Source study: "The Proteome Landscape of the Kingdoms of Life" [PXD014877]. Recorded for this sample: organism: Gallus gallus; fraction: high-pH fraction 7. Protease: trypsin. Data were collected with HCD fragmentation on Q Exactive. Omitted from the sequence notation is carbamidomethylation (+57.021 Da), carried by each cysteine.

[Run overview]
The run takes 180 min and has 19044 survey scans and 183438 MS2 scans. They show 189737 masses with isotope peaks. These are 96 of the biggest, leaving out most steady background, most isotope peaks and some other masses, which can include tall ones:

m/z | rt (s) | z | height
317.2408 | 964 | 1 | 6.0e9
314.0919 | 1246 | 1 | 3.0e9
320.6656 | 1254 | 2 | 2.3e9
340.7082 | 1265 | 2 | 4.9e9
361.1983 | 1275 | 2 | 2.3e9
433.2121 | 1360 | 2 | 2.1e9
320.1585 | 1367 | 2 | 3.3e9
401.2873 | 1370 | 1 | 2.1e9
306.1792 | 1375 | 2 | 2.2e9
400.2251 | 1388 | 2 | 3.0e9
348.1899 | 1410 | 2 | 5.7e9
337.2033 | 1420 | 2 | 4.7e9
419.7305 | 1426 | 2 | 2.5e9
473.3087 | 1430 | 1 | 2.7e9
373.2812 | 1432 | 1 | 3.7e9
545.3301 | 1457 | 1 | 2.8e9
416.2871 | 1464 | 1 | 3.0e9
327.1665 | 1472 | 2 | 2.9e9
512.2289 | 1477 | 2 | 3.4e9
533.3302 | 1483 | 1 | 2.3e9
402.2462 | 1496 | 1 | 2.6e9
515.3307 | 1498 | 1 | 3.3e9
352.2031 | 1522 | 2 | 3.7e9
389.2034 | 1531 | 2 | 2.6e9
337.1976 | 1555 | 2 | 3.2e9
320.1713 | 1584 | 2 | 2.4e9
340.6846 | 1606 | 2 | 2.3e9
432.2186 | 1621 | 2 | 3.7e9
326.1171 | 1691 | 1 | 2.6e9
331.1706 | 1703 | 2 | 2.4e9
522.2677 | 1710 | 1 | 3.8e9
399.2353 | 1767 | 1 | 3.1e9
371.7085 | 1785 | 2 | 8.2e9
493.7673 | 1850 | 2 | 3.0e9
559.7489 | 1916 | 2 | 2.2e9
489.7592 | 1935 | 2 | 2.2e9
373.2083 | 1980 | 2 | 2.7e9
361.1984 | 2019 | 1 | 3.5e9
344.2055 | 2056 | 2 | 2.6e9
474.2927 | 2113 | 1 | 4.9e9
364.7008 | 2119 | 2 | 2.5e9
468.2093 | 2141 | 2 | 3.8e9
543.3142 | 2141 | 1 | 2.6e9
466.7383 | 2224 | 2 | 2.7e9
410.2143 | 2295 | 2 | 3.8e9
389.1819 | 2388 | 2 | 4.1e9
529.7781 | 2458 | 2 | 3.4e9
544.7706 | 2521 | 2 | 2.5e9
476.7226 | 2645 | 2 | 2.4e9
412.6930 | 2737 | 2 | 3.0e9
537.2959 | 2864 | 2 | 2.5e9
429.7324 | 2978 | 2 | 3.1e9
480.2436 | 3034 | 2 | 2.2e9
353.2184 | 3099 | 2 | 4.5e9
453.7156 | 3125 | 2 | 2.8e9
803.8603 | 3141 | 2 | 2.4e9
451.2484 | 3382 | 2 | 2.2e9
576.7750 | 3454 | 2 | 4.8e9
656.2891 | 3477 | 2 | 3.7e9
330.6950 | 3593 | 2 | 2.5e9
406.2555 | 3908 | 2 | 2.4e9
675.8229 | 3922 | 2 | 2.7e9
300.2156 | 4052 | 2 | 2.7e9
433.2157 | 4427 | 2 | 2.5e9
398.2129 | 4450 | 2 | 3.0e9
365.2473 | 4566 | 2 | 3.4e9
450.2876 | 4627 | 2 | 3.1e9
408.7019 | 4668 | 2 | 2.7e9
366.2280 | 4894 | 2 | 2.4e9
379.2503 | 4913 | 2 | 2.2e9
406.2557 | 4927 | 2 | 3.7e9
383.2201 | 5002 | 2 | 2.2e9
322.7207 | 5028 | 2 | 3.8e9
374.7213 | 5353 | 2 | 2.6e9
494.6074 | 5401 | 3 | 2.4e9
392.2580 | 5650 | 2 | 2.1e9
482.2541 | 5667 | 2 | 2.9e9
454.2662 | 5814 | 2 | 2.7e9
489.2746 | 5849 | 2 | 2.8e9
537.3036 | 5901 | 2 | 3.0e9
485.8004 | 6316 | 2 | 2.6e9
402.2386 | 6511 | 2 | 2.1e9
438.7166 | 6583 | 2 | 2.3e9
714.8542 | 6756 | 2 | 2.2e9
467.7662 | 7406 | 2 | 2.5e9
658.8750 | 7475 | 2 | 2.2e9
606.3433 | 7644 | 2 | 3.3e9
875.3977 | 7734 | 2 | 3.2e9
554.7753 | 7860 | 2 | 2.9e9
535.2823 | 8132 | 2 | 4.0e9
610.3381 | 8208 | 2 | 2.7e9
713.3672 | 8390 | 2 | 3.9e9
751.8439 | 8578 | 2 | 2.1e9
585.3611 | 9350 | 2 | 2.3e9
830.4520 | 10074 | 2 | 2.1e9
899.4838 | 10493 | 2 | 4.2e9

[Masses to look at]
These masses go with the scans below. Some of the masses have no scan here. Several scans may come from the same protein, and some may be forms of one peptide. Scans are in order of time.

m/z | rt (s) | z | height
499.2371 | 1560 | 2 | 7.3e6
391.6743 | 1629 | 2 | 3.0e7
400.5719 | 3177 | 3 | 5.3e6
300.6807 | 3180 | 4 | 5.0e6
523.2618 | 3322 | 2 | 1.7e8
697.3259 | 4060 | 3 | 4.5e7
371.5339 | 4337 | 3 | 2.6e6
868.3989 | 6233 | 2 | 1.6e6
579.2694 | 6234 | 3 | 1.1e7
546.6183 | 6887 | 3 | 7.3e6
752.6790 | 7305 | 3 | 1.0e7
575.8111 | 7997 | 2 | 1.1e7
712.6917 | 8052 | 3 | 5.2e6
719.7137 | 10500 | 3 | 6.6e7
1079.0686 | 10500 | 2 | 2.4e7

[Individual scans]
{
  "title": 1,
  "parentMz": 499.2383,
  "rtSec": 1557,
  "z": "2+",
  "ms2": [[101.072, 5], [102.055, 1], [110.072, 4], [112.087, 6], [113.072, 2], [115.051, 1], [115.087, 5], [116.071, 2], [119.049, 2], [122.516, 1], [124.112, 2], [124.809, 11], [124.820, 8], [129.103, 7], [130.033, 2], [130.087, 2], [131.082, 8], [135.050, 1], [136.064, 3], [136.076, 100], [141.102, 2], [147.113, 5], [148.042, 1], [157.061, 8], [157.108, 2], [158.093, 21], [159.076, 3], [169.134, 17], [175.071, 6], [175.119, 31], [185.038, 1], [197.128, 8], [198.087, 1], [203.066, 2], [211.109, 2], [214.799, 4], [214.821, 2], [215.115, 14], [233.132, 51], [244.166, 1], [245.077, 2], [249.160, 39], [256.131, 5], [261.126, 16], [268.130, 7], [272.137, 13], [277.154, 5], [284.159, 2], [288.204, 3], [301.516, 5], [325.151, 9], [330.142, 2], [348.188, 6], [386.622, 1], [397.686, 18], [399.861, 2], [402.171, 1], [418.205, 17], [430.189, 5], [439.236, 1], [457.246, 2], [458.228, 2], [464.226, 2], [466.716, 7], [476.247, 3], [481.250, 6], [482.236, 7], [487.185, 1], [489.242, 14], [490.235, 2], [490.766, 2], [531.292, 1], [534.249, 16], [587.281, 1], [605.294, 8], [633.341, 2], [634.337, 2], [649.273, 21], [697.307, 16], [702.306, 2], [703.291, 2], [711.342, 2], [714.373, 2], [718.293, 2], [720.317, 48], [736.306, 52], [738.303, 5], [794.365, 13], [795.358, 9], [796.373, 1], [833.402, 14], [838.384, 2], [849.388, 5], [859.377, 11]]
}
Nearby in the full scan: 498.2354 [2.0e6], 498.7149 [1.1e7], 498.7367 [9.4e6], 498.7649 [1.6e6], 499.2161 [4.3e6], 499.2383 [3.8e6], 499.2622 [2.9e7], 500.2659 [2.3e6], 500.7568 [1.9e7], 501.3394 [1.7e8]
Candidate: YLDEQNSK at M+1 (prob. 99%)
Source protein: Kinetochore protein NDC80 homolog (NDC80, Q76I89)
Identified fragments: Y immonium (136.076) | y6 (720.317) | a2 (249.160) | y7 (833.402) | y5 (605.294) | y1-H2O (129.103) | y3 (348.188) | y1 (147.113) | b2 (277.154) | Q immonium (101.072) | y4 (476.247) | y6-NH3 (703.291) | y1-NH3 (130.087) | int QNS (330.142) | y6-H2O (702.306) | y5-H2O (587.281) | E immonium (102.055)

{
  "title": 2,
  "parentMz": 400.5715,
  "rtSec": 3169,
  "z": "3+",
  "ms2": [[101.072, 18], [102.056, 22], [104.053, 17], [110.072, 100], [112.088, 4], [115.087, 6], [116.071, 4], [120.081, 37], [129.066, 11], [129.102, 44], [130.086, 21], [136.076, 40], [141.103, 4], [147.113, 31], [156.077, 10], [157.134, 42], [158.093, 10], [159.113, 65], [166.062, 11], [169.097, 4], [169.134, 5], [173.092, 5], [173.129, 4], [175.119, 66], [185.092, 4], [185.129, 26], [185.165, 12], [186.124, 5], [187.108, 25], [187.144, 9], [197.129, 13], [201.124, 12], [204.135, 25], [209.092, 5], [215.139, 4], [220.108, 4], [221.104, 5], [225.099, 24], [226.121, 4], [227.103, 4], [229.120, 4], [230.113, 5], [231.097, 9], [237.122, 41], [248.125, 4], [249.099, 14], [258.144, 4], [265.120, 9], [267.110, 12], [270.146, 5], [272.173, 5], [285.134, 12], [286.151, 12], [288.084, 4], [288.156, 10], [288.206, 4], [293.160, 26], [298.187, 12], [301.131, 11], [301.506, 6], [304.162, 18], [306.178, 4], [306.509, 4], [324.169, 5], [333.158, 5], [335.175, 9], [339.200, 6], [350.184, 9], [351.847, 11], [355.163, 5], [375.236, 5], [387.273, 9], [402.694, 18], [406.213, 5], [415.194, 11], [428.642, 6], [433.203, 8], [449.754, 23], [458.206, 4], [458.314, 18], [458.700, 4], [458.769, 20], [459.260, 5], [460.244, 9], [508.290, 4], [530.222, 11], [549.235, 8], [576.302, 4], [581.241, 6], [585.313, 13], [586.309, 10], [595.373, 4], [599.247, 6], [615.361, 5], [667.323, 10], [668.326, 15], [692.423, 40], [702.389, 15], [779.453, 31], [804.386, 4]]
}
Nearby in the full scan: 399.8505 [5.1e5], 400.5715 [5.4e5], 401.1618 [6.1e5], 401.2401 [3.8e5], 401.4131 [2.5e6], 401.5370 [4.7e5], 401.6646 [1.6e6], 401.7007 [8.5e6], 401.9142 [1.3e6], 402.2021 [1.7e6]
Candidate: ALVHSPHAIVR (prob. 99%)
Source protein: WD repeat-containing protein 26 (WDR26, A0A8V0YWH5)
Identified fragments: H immonium (110.072) | y1 (175.119) | a2 (157.134) | y6 (692.423) | y7 (779.453) | b2 (185.129) | y8-H2O²⁺ (449.754) | y4 (458.314) | y5²⁺ (298.187) | y1-NH3 (158.093) | y3 (387.273) | y9³⁺ (339.200) | int VHS (324.169) | y5 (595.373) | y8³⁺+i (306.509) | b5 (508.290) | y8³⁺ (306.178) | R-NH3 immonium (112.088)

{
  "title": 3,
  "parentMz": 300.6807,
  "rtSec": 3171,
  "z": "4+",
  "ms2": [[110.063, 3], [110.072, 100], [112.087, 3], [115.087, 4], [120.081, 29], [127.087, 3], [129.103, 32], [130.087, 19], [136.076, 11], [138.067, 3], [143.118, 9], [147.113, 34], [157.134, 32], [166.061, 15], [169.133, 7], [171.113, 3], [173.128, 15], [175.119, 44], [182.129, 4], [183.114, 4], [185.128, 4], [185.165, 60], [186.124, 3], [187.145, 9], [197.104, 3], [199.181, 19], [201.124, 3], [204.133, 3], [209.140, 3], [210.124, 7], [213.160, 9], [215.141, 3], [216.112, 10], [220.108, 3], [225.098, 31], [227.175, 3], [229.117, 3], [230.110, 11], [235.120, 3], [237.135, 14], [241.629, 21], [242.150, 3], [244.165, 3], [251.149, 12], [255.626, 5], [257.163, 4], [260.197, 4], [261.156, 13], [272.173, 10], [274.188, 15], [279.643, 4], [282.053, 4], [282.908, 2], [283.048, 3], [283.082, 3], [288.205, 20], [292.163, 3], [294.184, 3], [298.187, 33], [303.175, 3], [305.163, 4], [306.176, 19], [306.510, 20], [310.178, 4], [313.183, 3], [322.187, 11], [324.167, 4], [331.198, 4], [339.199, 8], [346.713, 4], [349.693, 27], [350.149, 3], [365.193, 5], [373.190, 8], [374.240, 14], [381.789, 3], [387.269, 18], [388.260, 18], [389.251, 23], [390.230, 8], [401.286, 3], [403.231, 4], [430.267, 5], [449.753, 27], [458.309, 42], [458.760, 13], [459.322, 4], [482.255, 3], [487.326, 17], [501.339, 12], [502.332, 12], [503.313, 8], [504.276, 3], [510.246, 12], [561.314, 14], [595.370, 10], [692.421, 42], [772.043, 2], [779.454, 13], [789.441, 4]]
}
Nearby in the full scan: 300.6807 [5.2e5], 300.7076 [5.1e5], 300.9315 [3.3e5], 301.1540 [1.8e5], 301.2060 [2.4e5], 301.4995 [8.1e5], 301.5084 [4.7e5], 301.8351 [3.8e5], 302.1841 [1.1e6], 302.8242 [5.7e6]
The same neutral mass as scan 2, in a different charge state and at about the same time. Recurring here: that scan's y3, y4, y5, y5²⁺, y6, y7, y8³⁺ and y9³⁺.
Candidate: ALVHSPHAIVR (prob. 99%)
Source protein: WD repeat-containing protein 26 (WDR26, A0A8V0YWH5)
Identified fragments: H immonium (110.072) | y1 (175.119) | y6 (692.421) | y4 (458.309) | y5²⁺ (298.187) | a2 (157.134) | y8-H2O²⁺ (449.753) | y8³⁺+i (306.510) | y8³⁺ (306.176) | y3 (387.269) | y2 (274.188) | y7 (779.454) | y8²⁺ (458.760) | int HAI (322.187) | y5 (595.370) | y7²⁺ (390.230) | y9³⁺ (339.199) | y6²⁺ (346.713) | b2 (185.128) | int VHS (324.167) | y2-NH3 (257.163) | R-NH3 immonium (112.087) | b6²⁺ (303.175)

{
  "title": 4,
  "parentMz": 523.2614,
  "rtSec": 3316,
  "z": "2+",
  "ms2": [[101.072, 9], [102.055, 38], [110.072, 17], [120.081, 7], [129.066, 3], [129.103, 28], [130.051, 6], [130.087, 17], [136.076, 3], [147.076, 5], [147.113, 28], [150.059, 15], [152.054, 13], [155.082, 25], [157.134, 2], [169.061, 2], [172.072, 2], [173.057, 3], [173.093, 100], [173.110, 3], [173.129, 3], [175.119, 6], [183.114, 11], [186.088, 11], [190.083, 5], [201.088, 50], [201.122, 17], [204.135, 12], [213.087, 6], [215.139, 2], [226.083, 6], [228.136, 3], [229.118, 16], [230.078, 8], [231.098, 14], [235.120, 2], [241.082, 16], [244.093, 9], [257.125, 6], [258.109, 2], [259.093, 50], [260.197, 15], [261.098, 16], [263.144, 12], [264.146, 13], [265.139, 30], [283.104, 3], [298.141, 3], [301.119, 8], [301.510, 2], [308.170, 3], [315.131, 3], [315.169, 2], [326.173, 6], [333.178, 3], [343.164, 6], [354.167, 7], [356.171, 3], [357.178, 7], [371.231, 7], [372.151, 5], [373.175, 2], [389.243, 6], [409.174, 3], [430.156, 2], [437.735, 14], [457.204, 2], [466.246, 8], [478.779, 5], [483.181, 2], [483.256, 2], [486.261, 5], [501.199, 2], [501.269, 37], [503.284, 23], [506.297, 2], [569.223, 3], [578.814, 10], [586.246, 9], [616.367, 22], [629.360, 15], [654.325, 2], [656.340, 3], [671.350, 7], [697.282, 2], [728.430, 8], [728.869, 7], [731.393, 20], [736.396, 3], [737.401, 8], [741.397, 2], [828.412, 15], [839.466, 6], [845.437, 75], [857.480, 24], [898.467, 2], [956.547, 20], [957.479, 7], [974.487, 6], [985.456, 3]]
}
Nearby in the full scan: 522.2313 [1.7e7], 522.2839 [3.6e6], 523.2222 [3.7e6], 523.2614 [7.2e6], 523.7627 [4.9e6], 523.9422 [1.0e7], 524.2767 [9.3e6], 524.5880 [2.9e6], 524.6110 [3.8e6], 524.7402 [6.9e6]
Candidate: AENDLNELK (prob. 99%)
Source protein: WD repeat-containing protein 26 (WDR26, A0A8V0YWH5)
Identified fragments: a2 (173.093) | y7 (845.437) | b2 (201.088) | E immonium (102.055) | y1-H2O (129.103) | y1 (147.113) | y4 (503.284) | y5 (616.367) | y6 (731.393) | y1-NH3 (130.087) | y2 (260.197) | y7-NH3 (828.412) | y3-H2O (371.231) | int LNE (357.178) | y8 (974.487) | int NDL (343.164) | y3 (389.243) | y4-NH3 (486.261) | b3 (315.131) | b4 (430.156) | int NDLN (457.204)

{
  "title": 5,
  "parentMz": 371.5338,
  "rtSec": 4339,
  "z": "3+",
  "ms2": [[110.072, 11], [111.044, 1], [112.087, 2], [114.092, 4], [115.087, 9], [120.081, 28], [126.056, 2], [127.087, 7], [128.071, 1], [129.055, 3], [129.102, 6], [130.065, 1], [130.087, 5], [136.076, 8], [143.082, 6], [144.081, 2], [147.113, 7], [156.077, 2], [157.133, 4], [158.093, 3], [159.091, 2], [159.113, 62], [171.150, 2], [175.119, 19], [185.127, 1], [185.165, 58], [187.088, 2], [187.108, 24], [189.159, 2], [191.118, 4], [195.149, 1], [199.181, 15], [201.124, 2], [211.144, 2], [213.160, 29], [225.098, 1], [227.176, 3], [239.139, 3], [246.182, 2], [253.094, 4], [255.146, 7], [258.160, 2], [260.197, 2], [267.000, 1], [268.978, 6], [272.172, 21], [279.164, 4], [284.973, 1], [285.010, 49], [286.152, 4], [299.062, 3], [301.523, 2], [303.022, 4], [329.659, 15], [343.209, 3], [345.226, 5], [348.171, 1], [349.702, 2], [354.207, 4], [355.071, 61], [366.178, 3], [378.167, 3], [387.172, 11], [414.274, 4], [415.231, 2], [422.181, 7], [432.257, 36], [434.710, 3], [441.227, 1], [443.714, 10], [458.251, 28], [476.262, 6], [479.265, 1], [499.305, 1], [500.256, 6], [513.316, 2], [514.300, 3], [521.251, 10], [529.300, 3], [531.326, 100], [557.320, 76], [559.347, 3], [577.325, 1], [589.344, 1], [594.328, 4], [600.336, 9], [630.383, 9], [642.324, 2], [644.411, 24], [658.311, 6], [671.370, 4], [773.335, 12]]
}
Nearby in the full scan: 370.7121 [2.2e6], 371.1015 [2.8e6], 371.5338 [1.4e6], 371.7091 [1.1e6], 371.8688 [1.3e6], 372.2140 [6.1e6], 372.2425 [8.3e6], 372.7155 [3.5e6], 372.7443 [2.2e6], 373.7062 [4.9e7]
Candidate: LLLDHVCSR (prob. 45%); or LLIDHVCSR (prob. 45%)
The sequence fits with Ile and with Leu.
Source protein: WD repeat-containing protein 26 (WDR26, A0A8V0YWH5)
Identified fragments for the leading candidate: y1 (175.119) | y5²⁺ (329.659) | a2 (199.181) | y6 (773.335) | H immonium (110.072) | y6²⁺ (387.172) | y4 (521.251) | y7²⁺ (443.714) | y3 (422.181) | y5 (658.311) | y8²⁺ (500.256) | y7-H2O²⁺ (434.710) | y1-NH3 (158.093) | b2 (227.176) | y6-H2O²⁺ (378.167) | R-NH3 immonium (112.087)

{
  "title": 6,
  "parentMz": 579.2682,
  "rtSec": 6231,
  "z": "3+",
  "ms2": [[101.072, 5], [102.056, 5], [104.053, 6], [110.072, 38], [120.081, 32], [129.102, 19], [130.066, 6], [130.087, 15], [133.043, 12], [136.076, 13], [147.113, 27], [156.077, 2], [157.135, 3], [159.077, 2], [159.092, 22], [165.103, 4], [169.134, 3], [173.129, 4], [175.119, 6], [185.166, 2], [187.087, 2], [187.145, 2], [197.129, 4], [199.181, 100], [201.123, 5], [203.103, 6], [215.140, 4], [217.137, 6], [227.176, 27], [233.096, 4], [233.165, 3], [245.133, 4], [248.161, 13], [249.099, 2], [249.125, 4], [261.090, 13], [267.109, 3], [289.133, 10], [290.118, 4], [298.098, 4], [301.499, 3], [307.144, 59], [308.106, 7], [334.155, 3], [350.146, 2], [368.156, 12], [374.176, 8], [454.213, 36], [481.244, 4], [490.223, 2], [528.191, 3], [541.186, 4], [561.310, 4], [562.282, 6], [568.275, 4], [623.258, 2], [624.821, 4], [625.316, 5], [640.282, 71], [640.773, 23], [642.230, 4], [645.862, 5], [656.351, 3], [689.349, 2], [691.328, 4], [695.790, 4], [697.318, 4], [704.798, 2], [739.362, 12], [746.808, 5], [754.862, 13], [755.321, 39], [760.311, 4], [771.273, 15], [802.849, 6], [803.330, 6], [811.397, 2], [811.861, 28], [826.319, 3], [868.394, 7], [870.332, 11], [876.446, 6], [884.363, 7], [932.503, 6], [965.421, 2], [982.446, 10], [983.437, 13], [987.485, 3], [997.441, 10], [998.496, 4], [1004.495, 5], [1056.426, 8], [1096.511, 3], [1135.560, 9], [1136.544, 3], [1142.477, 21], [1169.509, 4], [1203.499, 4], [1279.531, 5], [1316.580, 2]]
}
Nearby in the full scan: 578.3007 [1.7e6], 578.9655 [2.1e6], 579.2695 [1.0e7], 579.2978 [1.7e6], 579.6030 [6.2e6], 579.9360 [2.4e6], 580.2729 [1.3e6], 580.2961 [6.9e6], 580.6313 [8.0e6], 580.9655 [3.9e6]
Candidate: ILTEHCNEVWFCK (prob. 99%)
Source protein: WD repeat-containing protein 26 (WDR26, A0A8V0YWH5)
Identified fragments: a2 (199.181) | y2 (307.144) | y11²⁺ (755.321) | H immonium (110.072) | y3 (454.213) | F immonium (120.081) | y12²⁺ (811.861) | b2 (227.176) | y1 (147.113) | W immonium (159.092) | y8 (1142.477) | y1-H2O (129.102) | y1-NH3 (130.087) | int TEH (368.156) | y5 (739.362) | C(cam) immonium (133.043) | b8 (997.441) | y7 (982.446) | y2-H2O (289.133) | int FC (308.106) | b7 (868.394) | y12-H2O²⁺ (802.849) | E immonium (102.056) | y11-NH3²⁺ (746.808) | y9 (1279.531) | y2-NH3 (290.118) | y10-H2O²⁺ (695.790) | int EHCN (541.186) | int LT-H2O (197.129) | int HC (298.098) | int LT (215.140) | int LTEH (481.244) | b9 (1096.511) | int TEHC (528.191) | int WF (334.155) | int EH (267.109) | b8-H2O²⁺ (490.223) | y10²⁺ (704.798) | int EH-H2O (249.099) | y7-NH3 (965.421) | int LT-CO (187.145) | int TEH-H2O (350.146)

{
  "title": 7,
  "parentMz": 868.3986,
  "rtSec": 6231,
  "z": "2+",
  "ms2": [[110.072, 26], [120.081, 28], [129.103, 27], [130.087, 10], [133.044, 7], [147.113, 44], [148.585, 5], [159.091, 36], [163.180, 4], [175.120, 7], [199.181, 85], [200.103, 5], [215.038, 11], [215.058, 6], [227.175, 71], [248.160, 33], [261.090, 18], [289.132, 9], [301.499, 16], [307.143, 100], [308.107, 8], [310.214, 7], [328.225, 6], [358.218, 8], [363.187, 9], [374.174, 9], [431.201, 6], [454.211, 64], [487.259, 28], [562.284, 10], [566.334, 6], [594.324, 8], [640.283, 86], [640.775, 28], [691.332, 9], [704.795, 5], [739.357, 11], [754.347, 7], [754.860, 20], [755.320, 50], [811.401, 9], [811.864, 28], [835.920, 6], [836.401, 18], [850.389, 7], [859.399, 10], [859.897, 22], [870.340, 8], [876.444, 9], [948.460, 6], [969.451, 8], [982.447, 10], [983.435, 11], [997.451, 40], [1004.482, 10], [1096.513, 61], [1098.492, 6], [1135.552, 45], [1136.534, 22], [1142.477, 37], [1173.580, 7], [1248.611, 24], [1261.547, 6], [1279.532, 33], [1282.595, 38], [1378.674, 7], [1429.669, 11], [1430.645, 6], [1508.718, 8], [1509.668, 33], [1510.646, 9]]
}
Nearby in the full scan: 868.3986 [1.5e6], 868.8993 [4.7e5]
The same neutral mass as scan 6, at another charge and at about the same time. Recurring here: that scan's y3, y5, y7, y8, y9, y10²⁺, y11²⁺ and y12²⁺.
Candidate: ILTEHCNEVWFCK (prob. 99%)
Source protein: WD repeat-containing protein 26 (WDR26, A0A8V0YWH5)
Identified fragments: y2 (307.143) | y4 (640.283) | a2 (199.181) | b2 (227.175) | y3 (454.211) | b9 (1096.513) | y11²⁺ (755.320) | y1 (147.113) | b8 (997.451) | b10 (1282.595) | y8 (1142.477) | W immonium (159.091) | y9 (1279.532) | F immonium (120.081) | y12²⁺ (811.864) | y1-H2O (129.103) | H immonium (110.072) | prec-NH3²⁺ (859.897) | b11 (1429.669) | y5 (739.357) | y7 (982.447) | prec-H2O²⁺ (859.399) | y1-NH3 (130.087) | y2-H2O (289.132) | int FC (308.107) | a8 (969.451) | b5 (594.324) | C(cam) immonium (133.044) | b6 (754.347) | b7-H2O (850.389) | b3-H2O (310.214) | b3 (328.225) | a5 (566.334) | y9-H2O (1261.547) | y10²⁺ (704.795)

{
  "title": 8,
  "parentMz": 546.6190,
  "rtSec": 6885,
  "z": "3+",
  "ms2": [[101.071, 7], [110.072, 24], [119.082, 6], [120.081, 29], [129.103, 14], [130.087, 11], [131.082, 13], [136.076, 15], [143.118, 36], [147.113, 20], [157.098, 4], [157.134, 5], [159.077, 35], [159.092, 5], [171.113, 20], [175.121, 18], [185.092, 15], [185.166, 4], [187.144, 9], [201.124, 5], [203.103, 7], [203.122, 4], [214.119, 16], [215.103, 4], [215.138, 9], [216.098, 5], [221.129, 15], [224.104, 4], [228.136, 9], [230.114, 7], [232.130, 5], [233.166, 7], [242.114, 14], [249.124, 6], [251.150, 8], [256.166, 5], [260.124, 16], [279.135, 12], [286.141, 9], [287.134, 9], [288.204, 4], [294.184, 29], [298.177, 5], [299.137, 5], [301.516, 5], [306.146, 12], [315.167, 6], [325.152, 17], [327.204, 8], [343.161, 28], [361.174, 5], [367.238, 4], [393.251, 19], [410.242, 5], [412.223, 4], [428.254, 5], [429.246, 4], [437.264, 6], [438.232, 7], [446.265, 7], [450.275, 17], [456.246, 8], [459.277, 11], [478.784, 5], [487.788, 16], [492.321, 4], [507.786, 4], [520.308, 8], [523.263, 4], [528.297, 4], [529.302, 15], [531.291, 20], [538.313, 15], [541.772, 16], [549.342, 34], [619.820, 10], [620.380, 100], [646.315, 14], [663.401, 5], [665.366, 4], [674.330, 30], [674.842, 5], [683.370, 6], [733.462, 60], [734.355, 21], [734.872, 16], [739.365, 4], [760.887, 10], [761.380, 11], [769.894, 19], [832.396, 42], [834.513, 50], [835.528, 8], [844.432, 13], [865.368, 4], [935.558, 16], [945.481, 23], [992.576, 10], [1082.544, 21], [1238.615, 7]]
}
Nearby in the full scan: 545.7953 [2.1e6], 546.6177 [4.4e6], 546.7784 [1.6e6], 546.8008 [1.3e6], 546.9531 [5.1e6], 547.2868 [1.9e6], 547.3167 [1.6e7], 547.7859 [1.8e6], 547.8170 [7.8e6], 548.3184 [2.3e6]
Candidate: VATQGVHLWDLQDR (prob. 99%)
Source protein: WD repeat-containing protein 26 (WDR26, A0A8V0YWH5)
Identified fragments: y6 (832.396) | a2 (143.118) | H immonium (110.072) | y7 (945.481) | y8 (1082.544) | y4 (531.291) | b2 (171.113) | y13²⁺ (769.894) | y1 (175.121) | y8²⁺ (541.772) | y5 (646.315) | y13-NH3²⁺ (761.380) | y10²⁺ (619.820) | y13-H2O²⁺ (760.887) | int TQG (287.134) | Q immonium (101.071) | y10 (1238.615) | W immonium (159.092)

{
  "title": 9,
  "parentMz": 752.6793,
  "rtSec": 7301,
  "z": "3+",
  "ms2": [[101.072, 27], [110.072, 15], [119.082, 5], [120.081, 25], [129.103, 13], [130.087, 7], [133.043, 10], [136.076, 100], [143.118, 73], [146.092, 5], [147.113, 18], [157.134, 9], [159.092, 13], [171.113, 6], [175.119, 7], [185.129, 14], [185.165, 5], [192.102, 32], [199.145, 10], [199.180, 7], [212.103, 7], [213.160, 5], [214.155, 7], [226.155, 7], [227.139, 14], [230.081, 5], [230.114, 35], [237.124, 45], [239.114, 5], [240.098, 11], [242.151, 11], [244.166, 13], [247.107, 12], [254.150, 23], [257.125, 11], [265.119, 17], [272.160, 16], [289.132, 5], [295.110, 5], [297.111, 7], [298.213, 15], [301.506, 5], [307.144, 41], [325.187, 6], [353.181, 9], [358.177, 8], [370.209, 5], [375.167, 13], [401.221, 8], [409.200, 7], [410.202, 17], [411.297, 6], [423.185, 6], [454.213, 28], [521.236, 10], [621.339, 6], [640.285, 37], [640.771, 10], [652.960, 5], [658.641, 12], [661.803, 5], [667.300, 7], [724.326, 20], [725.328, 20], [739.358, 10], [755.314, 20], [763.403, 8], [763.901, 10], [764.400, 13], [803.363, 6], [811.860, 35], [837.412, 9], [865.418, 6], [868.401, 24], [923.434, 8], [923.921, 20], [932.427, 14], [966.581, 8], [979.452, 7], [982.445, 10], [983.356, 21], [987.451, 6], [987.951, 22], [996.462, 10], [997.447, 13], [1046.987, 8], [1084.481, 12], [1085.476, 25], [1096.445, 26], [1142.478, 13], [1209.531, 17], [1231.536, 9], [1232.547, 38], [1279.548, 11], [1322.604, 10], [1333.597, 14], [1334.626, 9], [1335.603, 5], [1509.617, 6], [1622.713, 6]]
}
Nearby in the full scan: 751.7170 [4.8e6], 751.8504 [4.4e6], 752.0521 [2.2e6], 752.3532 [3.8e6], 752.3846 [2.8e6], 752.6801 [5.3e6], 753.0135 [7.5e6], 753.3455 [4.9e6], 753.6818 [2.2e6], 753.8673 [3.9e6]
Compared with scan 6, the neutral mass is about 520.23 Da heavier. Shared peaks include scan 6's y2, y3, y5, y7, y8, y9, y11²⁺ and y12²⁺.
Candidate: YTQQILTEHCNEVWFCK (prob. 99%)
Source protein: WD repeat-containing protein 26 (WDR26, A0A8V0YWH5)
Identified fragments: Y immonium (136.076) | a2 (237.124) | y2 (307.144) | y4 (640.285) | y12²⁺ (811.860) | int TQ (230.114) | y3 (454.213) | Q immonium (101.072) | F immonium (120.081) | y6 (868.401) | y15-NH3²⁺ (987.951) | y11²⁺ (755.314) | y14-NH3²⁺ (923.921) | y1 (147.113) | b2 (265.119) | H immonium (110.072) | y14²⁺ (932.427) | y1-H2O (129.103) | y8 (1142.478) | b3-H2O (375.167) | W immonium (159.092) | b2-H2O (247.107) | int QQ (257.125) | y9 (1279.548) | int QI (242.151) | y5 (739.358) | y7 (982.445) | C(cam) immonium (133.043) | b4 (521.236) | y15²⁺ (996.462) | y16²⁺ (1046.987) | y14-H2O²⁺ (923.434) | y1-NH3 (130.087) | int TQ-H2O (212.103) | int QI-CO (214.155) | y15-H2O²⁺ (987.451) | y11 (1509.617) | y12 (1622.713) | int QQI (370.209) | y2-H2O (289.132)

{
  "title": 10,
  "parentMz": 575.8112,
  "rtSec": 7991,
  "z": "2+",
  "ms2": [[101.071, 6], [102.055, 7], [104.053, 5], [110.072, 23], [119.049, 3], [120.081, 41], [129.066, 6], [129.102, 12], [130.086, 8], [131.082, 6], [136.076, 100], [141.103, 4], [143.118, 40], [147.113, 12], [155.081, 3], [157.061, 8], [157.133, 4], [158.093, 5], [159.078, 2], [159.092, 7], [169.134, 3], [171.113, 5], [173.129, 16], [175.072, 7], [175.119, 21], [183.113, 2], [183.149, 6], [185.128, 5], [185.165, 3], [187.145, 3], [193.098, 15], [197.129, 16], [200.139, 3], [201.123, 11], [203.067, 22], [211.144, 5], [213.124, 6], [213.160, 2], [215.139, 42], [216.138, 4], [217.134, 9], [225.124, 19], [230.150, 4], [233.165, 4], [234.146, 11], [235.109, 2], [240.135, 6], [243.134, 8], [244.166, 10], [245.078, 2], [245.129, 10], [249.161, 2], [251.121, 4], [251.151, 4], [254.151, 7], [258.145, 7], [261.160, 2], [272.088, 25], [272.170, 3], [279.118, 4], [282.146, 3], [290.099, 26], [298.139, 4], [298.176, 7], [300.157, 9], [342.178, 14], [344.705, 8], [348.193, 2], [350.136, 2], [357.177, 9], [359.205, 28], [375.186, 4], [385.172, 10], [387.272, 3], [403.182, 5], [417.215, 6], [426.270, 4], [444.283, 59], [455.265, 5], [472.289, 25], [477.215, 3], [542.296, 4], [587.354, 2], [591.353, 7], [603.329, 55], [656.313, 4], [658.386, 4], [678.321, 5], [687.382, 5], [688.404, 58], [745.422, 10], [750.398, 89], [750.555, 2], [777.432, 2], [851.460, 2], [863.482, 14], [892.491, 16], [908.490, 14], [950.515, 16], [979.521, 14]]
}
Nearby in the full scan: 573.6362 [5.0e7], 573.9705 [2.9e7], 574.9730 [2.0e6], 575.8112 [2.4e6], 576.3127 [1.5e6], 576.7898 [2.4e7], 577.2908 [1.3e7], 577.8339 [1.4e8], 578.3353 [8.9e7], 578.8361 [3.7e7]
Candidate: ELGYPFPLSK (prob. 95%)
Source protein: Kinetochore protein NDC80 homolog (NDC80, Q76I89)
Identified fragments: Y immonium (136.076) | y4 (444.283) | y6 (688.404) | a2 (215.139) | F immonium (120.081) | b2-H2O (225.124) | y8 (908.490) | y1 (147.113) | y1-H2O (129.102) | y2 (234.146) | b3 (300.157) | y6²⁺ (344.705) | y1-NH3 (130.086) | b2 (243.134) | y5 (591.353) | a1 (102.055) | int PLS (298.176) | int PFPL (455.265) | y2-H2O (216.138) | y4-H2O (426.270) | int PFPLS (542.296) | b3-H2O (282.146) | y7 (851.460)
Likely also present: SDSLFMLPSR/2 at m/z 576.79, with y1 (175.119) | b2 (203.067) | b3 (290.099) | y3 (359.205) | b4 (403.182) | y4 (472.289) | y5 (603.329) | y6 (750.398) | y7 (863.482) | y8 (950.515)

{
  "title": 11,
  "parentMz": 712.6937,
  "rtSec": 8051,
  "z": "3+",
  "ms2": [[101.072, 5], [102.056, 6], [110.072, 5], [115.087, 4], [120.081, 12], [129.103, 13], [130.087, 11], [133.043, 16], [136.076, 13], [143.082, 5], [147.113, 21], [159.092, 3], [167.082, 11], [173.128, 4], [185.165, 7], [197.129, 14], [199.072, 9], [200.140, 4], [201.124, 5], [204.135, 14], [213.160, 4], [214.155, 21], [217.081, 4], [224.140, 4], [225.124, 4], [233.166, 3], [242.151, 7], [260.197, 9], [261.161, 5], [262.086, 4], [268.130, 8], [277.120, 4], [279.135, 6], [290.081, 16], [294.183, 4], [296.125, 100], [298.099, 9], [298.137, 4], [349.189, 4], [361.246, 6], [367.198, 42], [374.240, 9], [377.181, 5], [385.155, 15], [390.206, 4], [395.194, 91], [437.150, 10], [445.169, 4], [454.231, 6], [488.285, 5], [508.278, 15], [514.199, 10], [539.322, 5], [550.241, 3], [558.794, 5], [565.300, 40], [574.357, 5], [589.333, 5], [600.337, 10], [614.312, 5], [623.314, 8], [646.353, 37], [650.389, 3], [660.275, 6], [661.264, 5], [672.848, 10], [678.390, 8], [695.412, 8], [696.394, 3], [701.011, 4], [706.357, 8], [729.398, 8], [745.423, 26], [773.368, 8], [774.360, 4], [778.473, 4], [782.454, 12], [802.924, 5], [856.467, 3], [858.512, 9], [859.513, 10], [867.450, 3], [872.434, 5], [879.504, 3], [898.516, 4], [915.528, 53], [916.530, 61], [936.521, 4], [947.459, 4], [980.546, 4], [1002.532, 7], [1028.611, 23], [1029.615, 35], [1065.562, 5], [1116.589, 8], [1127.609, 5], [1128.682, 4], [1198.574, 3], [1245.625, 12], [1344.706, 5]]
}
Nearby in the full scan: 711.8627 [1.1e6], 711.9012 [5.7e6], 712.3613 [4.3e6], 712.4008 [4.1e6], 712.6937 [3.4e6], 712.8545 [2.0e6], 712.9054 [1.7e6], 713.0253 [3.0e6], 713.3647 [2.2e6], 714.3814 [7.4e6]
Candidate: QLCEFLVENGYAHNVTIK at M+1 (prob. 99%)
Source protein: Kinetochore protein NDC80 homolog (NDC80, Q76I89)
Identified fragments: a2 (214.155) | y1 (147.113) | C(cam) immonium (133.043) | b3-NH3 (385.155) | Y immonium (136.076) | y1-H2O (129.103) | F immonium (120.081) | y11 (1245.625) | y7 (782.454) | y1-NH3 (130.087) | int CEF (437.150) | y12²⁺ (672.848) | b4-NH3 (514.199) | y2 (260.197) | b6-H2O (773.368) | prec-H2O³⁺ (706.357) | y11²⁺ (623.314) | y13²⁺ (729.398) | y10 (1116.589) | b2 (242.151) | y9 (1002.532) | E immonium (102.056) | b5-H2O (660.275) | y3 (361.246) | y12 (1344.706) | y10²⁺ (558.794) | y14²⁺ (802.924) | H immonium (110.072) | y11-H2O²⁺ (614.312) | y5 (574.357) | a1 (101.072) | b5-NH3 (661.264) | b7-H2O (872.434) | b2-H2O (224.140) | y16²⁺ (947.459) | int EFL (390.206) | b2-NH3 (225.124) | b6-NH3 (774.360) | y15²⁺ (867.450)

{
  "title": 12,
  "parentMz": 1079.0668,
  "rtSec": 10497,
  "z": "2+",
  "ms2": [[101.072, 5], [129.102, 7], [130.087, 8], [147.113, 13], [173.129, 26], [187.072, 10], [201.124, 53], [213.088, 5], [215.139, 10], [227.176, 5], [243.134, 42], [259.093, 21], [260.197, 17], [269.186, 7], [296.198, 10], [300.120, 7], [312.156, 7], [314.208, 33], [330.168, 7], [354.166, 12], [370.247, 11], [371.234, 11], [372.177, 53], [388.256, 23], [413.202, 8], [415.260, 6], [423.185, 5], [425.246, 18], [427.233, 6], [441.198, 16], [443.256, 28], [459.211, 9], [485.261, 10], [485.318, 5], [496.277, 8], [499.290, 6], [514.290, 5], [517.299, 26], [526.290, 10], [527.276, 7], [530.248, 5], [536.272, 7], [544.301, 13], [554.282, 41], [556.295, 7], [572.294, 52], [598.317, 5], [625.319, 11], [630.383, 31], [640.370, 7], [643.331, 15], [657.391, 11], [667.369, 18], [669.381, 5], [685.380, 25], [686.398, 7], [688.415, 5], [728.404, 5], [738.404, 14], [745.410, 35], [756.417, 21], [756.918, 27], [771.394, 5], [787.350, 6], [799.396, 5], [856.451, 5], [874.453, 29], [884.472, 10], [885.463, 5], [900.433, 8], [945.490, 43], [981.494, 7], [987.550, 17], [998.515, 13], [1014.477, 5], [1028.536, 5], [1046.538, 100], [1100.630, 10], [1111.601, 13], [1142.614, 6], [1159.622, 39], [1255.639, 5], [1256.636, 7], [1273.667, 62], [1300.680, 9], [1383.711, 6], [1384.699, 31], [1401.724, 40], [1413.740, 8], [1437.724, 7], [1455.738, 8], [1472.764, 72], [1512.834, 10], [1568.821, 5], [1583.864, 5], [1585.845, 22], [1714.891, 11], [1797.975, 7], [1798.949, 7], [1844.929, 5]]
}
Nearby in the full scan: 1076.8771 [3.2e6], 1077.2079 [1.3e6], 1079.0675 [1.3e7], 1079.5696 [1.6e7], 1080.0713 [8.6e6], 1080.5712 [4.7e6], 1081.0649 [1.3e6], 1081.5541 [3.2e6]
Candidate: SLLEELAQNITAEDLEQLK (prob. 99%)
Source protein: Astrocytic phosphoprotein PEA-15 (LOC107049501, A0A3Q2UPE8)
Identified fragments: y9 (1046.538) | y13 (1472.764) | y11 (1273.667) | b2 (201.124) | int LEE (372.177) | b5 (572.294) | y8 (945.490) | int LE (243.134) | b5-H2O (554.282) | y12 (1401.724) | y10 (1159.622) | y6 (745.410) | b3 (314.208) | y12-NH3 (1384.699) | y5 (630.383) | y7 (874.453) | b4 (443.256) | a2 (173.129) | y4 (517.299) | b6 (685.380) | y3 (388.256) | y14 (1585.845) | int EE (259.093) | b7 (756.417) | b6-H2O (667.369) | y2 (260.197) | b7-H2O (738.404) | y1 (147.113) | b10 (1111.601) | b9 (998.515) | a5 (544.301) | int LEE-H2O (354.166) | y15 (1714.891) | y3-H2O (370.247) | b3-H2O (296.198) | int IT (215.139) | b8 (884.472) | int LLEE (485.261) | y13-NH3 (1455.738) | y1-NH3 (130.087) | b9-NH3 (981.494) | y11-NH3 (1256.636) | y1-H2O (129.102) | int LAQN (427.233) | y12-H2O (1383.711) | y4-H2O (499.290) | int LL (227.176) | y9-H2O (1028.536) | Q immonium (101.072) | y14-NH3 (1568.821)

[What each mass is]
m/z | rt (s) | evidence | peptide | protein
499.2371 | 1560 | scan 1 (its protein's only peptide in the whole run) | YLDEQNSK at M+1 | NDC80 (rests on one peptide)
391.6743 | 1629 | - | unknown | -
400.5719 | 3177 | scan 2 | ALVHSPHAIVR | WDR26
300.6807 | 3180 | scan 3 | ALVHSPHAIVR | WDR26
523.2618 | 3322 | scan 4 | AENDLNELK | WDR26
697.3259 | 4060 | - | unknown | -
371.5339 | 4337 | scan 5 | LLLDHVCSR (I or L uncertain) | WDR26
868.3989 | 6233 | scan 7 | ILTEHCNEVWFCK | WDR26
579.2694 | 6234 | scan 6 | ILTEHCNEVWFCK | WDR26
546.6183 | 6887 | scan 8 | VATQGVHLWDLQDR | WDR26
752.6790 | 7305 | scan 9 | YTQQILTEHCNEVWFCK | WDR26
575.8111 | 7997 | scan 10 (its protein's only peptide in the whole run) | ELGYPFPLSK | NDC80 (rests on one peptide)
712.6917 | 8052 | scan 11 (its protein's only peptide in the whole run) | QLCEFLVENGYAHNVTIK at M+1 | NDC80 (rests on one peptide)
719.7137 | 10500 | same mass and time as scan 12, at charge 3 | SLLEELAQNITAEDLEQLK | Astrocytic phosphoprotein PEA-15 (A0A3Q2UPE8)
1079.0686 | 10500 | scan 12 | SLLEELAQNITAEDLEQLK | Astrocytic phosphoprotein PEA-15 (A0A3Q2UPE8)

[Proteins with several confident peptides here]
- Scans 1, 10 and 11: 3 peptides of Kinetochore protein NDC80 homolog (NDC80, Q76I89). These scans cover residues 101-118, 160-169 and 602-609 of its 640 residues.
- Scans 2, 3, 4, 5, 6, 7, 8 and 9: 6 peptides of WD repeat-containing protein 26 (WDR26, A0A8V0YWH5). These scans cover residues 150-169, 291-299, 305-321 and 504-517 of its 620 residues.